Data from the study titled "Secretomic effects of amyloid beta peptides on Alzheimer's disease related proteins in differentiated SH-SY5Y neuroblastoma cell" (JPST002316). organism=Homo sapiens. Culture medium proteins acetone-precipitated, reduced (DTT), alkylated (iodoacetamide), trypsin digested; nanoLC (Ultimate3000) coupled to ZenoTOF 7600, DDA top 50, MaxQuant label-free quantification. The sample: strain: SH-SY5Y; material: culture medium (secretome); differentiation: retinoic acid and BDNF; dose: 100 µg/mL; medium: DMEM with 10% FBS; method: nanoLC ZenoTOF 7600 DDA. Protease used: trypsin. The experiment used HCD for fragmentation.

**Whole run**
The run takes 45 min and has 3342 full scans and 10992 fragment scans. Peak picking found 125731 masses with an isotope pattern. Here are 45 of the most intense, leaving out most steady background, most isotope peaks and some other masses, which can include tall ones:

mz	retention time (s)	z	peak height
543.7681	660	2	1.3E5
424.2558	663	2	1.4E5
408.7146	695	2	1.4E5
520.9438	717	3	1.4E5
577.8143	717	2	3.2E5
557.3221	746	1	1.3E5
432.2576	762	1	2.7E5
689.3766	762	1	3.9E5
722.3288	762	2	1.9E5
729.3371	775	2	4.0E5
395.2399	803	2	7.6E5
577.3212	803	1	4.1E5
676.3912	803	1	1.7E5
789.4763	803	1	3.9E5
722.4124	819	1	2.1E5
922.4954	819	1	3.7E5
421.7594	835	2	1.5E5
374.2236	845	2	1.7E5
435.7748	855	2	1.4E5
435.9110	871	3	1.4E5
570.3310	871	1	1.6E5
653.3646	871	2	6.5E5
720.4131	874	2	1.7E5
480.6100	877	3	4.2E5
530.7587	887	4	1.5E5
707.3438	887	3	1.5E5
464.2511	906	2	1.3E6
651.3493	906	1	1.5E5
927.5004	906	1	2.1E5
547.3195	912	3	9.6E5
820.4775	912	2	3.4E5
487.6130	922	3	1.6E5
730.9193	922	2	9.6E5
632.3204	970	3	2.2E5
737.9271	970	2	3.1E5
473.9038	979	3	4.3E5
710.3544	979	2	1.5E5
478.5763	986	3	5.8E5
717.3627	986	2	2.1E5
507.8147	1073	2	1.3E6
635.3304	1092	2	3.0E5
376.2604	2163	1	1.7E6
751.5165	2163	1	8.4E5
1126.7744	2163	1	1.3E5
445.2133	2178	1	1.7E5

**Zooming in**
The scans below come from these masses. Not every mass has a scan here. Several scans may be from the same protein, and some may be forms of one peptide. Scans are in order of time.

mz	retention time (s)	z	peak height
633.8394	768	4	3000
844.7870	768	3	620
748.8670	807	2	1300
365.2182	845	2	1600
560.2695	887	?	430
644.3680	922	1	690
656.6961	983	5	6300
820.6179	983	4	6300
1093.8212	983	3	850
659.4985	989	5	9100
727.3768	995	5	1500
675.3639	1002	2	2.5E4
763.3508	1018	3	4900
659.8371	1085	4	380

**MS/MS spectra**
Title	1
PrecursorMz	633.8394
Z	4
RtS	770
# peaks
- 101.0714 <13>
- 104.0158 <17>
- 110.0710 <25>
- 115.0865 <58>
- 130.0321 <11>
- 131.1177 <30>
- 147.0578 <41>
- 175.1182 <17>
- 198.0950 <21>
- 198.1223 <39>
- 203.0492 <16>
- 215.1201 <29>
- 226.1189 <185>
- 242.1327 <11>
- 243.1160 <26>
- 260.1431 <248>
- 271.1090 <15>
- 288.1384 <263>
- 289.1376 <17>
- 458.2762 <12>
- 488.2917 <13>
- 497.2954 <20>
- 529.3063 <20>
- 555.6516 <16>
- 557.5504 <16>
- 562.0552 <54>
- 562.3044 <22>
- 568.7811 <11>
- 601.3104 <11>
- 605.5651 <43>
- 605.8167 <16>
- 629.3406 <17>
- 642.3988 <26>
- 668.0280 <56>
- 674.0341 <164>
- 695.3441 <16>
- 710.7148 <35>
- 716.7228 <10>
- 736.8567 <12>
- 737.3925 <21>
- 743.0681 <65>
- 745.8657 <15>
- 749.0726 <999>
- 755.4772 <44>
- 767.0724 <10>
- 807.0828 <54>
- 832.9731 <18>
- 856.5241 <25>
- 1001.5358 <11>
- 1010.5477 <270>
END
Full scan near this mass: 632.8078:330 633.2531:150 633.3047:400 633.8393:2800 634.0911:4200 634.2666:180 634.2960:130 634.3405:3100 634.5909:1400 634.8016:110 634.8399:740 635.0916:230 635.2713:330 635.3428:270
Peak annotations:
101.07: imm. Q
110.07: imm. H
175.12: y1+
198.12: int(PQ-CO)
226.12: int(PQ)
260.14: a2+
288.14: b2+
458.28: y4+
488.29: y9-H2O++
497.30: y9++
529.31: y5+
555.65: y14+++
562.06: y19++++
562.30: y19++++ isotope
605.57: y20++++
605.82: y20++++ isotope
629.34: p-H2O++++
642.40: y6+
674.03: y17+++
716.72: y18+++
749.07: y19+++
755.48: y7+
807.08: y20+++
832.97: y14++
856.52: y8+
1001.54: y17-H2O++
1010.55: y17++
ID: IC[+71.0371]PQPEEHRIQHHTLLASPVR 90%

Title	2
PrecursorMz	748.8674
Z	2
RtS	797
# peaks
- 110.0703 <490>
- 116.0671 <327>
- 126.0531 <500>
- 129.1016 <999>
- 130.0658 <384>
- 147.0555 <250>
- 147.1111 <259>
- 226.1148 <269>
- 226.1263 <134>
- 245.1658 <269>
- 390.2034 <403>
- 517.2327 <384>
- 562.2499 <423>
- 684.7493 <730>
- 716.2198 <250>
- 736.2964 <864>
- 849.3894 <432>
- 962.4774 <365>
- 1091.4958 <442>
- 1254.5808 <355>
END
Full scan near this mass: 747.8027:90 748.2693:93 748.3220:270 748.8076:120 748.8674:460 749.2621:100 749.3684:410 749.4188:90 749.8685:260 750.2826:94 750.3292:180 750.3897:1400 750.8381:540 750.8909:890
Peak annotations:
226.11: b2-NH3+
390.20: y3+
517.23: b4-H2O+
562.25: y5+
736.30: y6+
849.39: y7+
962.48: y8+
1091.50: y9+
1254.58: y10+
ID: KNYELLC[+71.0371]GDNTR 90%

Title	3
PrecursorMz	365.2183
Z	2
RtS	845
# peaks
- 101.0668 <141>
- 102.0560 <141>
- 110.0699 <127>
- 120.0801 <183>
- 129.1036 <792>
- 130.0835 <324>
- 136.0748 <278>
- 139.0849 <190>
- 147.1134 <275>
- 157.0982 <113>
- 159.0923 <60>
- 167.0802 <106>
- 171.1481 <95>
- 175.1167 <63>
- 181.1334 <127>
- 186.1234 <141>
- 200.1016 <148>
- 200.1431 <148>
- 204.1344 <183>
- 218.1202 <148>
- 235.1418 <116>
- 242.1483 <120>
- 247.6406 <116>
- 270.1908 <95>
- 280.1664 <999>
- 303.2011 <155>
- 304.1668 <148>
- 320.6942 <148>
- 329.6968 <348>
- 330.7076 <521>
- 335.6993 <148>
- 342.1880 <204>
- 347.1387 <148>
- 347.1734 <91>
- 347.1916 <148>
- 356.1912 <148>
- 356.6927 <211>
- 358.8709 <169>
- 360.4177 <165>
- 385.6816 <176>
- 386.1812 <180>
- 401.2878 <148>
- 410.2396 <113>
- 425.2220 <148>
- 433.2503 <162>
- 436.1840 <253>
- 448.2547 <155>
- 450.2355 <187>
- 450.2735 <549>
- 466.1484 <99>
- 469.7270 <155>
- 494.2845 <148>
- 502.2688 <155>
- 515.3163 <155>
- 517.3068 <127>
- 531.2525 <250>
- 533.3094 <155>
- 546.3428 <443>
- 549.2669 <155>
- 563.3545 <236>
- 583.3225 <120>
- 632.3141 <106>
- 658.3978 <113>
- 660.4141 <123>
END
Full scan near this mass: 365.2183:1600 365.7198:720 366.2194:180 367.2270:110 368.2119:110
Peak annotations:
120.08: imm. F
129.10: y1-H2O+
139.08: a2+
147.11: y1+
167.08: b2+
186.12: y2-H2O+
204.13: y2+
280.17: b3+
303.20: y3+
304.17: int(FVG)
330.71: y6++
433.25: y4-NH3+
450.27: y4+
563.35: y5+
583.32: b6+
660.41: y6+
ID: S[-18.0106]PLFVGK 90%

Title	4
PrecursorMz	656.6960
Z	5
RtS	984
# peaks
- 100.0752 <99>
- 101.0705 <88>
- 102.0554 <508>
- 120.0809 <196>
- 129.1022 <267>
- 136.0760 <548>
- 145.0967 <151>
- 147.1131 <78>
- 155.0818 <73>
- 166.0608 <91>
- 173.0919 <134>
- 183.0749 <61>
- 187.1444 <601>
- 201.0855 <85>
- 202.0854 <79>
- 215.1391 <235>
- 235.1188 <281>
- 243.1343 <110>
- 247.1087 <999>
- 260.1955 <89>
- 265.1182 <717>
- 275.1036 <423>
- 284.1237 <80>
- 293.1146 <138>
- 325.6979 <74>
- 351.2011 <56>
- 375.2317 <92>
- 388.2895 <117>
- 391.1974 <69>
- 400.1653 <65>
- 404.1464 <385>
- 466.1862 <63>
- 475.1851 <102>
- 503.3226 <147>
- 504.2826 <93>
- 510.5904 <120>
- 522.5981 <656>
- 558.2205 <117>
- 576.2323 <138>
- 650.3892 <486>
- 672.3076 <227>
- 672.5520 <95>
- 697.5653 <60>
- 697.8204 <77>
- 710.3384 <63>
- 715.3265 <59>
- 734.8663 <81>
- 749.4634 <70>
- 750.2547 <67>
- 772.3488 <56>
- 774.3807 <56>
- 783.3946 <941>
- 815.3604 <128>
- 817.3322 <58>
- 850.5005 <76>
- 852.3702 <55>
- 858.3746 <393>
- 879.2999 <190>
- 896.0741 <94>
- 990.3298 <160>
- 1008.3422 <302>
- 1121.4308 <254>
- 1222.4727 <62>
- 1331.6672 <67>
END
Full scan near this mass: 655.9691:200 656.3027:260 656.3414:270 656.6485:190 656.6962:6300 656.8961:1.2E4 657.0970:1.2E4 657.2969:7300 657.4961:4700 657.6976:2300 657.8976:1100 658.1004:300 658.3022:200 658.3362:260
Peak annotations:
102.06: a1+
120.08: imm. F
129.10: y1-H2O+
136.08: imm. Y
145.10: int(AT-CO)
147.11: y1+
155.08: int(AT-H2O)
173.09: int(AT)
183.07: int(EA-H2O)
187.14: int(TL-CO)
201.09: int(EA)
215.14: int(TL)
235.12: int(PH)
243.13: int(LE)
260.20: y2+
265.12: a2+
275.10: b2-H2O+
293.11: b2+
325.70: y5++
375.23: y6++
388.29: y3+
391.20: int(FDK)
404.15: b3-H2O+
466.19: int(PHAC[+57.0215])
475.19: b4-H2O+
503.32: y4+
504.28: int(FDKL)
522.60: y13+++
576.23: b5-H2O+
650.39: y5+
734.87: y12++
749.46: y6+
772.35: y19+++
774.38: y13-H2O++
783.39: y13++
815.36: y20+++
850.50: y7+
858.37: y21+++
896.07: y22+++
1331.67: y11+
ID: EYEATLEEC[+57.0215]C[+57.0215]AKDDPHAC[+57.0215]YSTVFDKLK 99%

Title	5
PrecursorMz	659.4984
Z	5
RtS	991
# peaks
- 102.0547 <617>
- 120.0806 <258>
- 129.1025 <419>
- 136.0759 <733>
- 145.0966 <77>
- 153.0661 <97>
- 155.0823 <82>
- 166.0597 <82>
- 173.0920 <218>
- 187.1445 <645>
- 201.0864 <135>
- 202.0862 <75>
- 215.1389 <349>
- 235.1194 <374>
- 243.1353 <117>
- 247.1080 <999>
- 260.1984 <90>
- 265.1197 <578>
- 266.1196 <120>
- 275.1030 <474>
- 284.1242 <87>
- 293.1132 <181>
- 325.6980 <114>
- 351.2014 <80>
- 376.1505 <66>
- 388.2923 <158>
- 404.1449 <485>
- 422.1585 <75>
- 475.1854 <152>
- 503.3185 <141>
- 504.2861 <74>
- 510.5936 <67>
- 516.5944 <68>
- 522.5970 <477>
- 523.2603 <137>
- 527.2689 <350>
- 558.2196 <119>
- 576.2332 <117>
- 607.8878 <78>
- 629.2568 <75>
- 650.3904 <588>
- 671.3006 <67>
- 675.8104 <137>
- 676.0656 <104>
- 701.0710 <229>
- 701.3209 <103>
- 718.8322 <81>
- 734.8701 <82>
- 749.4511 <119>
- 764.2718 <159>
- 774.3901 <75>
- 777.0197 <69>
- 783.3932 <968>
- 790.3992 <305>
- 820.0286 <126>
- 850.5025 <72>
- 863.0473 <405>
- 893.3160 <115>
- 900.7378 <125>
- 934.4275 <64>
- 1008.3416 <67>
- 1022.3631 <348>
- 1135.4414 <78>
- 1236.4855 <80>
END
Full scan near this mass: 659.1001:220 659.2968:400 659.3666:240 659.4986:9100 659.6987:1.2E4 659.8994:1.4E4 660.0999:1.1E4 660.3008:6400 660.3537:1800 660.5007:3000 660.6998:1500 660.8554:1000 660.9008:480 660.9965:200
Peak annotations: no ion series assigned
ID: no confident match

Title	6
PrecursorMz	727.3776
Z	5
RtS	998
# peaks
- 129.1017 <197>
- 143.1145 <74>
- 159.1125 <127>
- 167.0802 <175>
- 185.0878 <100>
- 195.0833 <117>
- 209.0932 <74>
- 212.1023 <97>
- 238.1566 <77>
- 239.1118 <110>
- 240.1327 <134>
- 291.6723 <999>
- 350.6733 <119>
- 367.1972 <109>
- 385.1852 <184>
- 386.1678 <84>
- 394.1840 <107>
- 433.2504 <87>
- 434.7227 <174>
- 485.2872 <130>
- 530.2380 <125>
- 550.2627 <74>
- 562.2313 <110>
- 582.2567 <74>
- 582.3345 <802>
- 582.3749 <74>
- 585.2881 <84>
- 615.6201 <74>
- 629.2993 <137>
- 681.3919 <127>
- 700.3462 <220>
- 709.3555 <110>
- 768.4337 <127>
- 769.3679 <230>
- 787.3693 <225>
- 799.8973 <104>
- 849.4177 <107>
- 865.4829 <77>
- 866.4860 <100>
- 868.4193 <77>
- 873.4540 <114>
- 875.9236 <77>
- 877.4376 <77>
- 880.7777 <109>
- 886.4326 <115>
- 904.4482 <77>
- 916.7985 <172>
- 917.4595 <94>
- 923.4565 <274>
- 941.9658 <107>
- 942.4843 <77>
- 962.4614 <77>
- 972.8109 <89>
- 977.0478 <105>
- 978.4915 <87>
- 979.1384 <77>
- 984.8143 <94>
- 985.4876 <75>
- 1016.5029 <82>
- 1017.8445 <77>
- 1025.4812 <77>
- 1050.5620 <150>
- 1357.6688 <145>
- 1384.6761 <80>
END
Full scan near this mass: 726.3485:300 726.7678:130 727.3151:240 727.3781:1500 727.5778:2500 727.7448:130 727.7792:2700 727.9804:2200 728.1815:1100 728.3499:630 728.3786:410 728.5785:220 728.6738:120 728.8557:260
Peak annotations:
212.10: int(PGG)
239.11: b2+
291.67: y6++
350.67: b7++
385.19: b8-H2O++
394.18: b8++
434.72: b9-H2O++
485.29: y5+
530.24: b5+
582.33: y6+
629.30: b6+
700.35: b7+
769.37: b8-H2O+
787.37: b8+
868.42: b9-H2O+
873.45: y26+++
886.43: b9+
977.05: y19++
978.49: y29+++
1017.84: b30+++
ID: HTFSGVASVESSSGEAFH[+57.0215]VGKTPIVGQPSIPGGPVR 20%; or HTFSGVASVESSSGEAFHVGK[+57.0215]TPIVGQPSIPGGPVR 15%
Too few site-determining ions to place the modification firmly.

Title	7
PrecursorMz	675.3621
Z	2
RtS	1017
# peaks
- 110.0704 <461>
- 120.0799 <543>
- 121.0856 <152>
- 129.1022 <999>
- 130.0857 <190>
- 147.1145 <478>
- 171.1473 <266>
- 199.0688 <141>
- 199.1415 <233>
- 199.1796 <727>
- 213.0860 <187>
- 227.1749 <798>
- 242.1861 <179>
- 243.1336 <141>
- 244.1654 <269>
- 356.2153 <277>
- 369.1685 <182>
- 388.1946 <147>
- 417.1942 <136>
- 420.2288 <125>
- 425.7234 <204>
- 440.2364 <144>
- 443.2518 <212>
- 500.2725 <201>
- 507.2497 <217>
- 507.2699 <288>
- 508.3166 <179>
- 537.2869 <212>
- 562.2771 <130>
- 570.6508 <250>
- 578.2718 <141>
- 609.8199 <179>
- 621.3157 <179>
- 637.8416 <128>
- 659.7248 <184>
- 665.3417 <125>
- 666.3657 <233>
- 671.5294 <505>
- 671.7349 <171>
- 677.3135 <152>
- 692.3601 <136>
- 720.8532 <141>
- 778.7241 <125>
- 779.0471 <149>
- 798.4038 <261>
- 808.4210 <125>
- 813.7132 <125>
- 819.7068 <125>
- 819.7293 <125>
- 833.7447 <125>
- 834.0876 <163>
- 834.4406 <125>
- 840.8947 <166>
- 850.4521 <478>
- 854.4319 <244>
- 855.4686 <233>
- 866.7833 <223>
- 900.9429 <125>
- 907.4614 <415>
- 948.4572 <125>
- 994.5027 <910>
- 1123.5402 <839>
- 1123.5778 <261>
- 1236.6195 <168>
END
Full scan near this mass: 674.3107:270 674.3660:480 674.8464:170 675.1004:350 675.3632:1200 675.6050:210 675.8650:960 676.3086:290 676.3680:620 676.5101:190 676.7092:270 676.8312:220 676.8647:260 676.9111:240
Peak annotations:
120.08: imm. F
129.10: y1-H2O+
130.09: y1-NH3+
147.11: y1+
199.18: a2+
227.17: b2+
243.13: int(LE)
356.22: b3+
420.23: y3+
425.72: y7++
443.25: b4+
500.27: b5+
507.25: y4+
562.28: y10++
609.82: y11-H2O++
666.37: p-H2O++
850.45: y7+
907.46: y8+
994.50: y9+
1123.54: y10+
1236.62: y11+
ID: ILESGPFVSC[+71.0371]VK 75%

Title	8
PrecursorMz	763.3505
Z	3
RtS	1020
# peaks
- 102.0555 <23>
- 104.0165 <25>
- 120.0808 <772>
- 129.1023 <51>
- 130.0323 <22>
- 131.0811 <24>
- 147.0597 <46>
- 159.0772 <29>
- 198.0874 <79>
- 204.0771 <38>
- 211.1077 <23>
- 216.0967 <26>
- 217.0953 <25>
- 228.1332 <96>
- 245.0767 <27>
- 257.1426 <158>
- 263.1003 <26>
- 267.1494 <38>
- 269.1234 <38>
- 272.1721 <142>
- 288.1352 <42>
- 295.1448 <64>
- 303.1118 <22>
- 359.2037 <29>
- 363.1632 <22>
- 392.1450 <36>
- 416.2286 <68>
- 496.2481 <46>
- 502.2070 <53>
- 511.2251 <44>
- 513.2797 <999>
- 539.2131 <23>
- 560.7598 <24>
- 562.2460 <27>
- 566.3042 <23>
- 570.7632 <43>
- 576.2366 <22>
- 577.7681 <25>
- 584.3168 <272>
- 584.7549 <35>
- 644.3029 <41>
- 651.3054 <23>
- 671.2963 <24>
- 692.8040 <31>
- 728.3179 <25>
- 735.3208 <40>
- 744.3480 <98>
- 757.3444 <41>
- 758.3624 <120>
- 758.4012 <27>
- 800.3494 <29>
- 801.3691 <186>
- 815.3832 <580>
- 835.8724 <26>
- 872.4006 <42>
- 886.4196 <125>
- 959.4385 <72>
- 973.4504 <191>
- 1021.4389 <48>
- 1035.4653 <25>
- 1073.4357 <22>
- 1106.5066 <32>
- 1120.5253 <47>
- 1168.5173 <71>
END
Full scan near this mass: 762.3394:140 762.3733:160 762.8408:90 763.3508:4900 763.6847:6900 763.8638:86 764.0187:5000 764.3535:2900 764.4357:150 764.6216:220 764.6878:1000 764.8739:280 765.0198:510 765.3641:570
Peak annotations:
102.06: imm. E
120.08: imm. F
131.08: int(SA-CO)
159.08: int(SA)
198.09: int(SAG-H2O)
211.11: b2-NH3+
216.10: int(SAG)
228.13: b2+
245.08: int(DE)
257.14: y5++
263.10: int(FD)
267.15: int(FF-CO)
272.17: y2+
295.14: int(FF)
303.11: int(AGC[+71.0371])
359.20: y3+
392.15: int(FDE)
416.23: y4+
496.25: y5-NH3+
502.21: b4+
511.23: b8++
513.28: y5+
539.21: int(FDEF)
560.76: y11++
566.30: y6-H2O+
576.24: b9-NH3++
584.32: y6+
584.75: b9++
692.80: b11-H2O++
728.32: b12-H2O++
757.34: p-H2O+++
758.36: y7+
815.38: y8+
886.42: y9+
973.45: y10+
1021.44: b8+
1120.53: y11+
1168.52: b9+
ID: INNC[+57.0215]KFDEFFSAGC[+71.0371]APGSPR 75%

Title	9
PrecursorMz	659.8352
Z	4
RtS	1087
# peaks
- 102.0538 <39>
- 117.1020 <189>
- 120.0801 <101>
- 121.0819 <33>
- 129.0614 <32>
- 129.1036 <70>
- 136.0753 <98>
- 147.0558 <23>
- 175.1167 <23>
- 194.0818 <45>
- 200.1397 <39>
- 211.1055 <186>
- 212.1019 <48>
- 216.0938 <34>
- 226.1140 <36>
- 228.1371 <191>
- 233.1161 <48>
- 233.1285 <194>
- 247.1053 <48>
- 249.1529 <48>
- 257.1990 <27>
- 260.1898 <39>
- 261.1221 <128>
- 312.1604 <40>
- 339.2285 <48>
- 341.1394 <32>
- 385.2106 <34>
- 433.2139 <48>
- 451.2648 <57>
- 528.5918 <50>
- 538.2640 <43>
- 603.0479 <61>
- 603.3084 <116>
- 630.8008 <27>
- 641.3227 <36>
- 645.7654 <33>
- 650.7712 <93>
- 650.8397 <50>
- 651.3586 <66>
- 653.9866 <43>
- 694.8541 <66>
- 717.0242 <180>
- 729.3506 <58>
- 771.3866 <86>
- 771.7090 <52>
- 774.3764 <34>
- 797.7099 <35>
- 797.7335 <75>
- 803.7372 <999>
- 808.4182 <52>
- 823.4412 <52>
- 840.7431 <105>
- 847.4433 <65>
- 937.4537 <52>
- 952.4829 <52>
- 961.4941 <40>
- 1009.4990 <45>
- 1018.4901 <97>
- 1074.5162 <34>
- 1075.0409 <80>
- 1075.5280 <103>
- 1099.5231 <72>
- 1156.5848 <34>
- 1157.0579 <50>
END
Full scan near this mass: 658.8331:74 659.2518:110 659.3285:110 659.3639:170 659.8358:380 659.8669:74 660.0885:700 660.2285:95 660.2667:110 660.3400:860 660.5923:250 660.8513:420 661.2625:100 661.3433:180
Peak annotations:
102.05: imm. E
120.08: imm. F
136.08: imm. Y
175.12: y1+
200.14: a2+
211.11: b2-NH3+
228.14: b2+
233.13: int(PY-CO)
261.12: int(PY)
451.26: y3+
603.05: y18++++
630.80: y9++
694.85: y10++
717.02: y16+++
729.35: b17+++
771.39: y17+++
803.74: y18+++
808.42: y6+
937.45: y7+
952.48: y14-NH3++
1009.50: y15-H2O++
1018.49: y15++
1074.52: y8+
1075.04: y16++
1156.58: y17++
ID: VQPYLDEFQKKWHEEVEIYR 99%

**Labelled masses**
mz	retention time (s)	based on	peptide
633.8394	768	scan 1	IC[+71.0371]PQPEEHRIQHHTLLASPVR
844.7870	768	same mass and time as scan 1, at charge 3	IC[+71.0371]PQPEEHRIQHHTLLASPVR
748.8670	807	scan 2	KNYELLC[+71.0371]GDNTR
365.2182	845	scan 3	S[-18.0106]PLFVGK
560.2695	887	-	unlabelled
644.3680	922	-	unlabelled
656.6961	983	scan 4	EYEATLEEC[+57.0215]C[+57.0215]AKDDPHAC[+57.0215]YSTVFDKLK
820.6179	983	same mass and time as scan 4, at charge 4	EYEATLEEC[+57.0215]C[+57.0215]AKDDPHAC[+57.0215]YSTVFDKLK
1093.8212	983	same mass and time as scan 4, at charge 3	EYEATLEEC[+57.0215]C[+57.0215]AKDDPHAC[+57.0215]YSTVFDKLK
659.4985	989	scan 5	unlabelled
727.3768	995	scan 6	HTFSGVASVESSSGEAFH[+57.0215]VGKTPIVGQPSIPGGPVR (only a guess)
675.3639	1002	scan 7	ILESGPFVSC[+71.0371]VK (uncertain)
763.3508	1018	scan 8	INNC[+57.0215]KFDEFFSAGC[+71.0371]APGSPR (uncertain)
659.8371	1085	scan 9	VQPYLDEFQKKWHEEVEIYR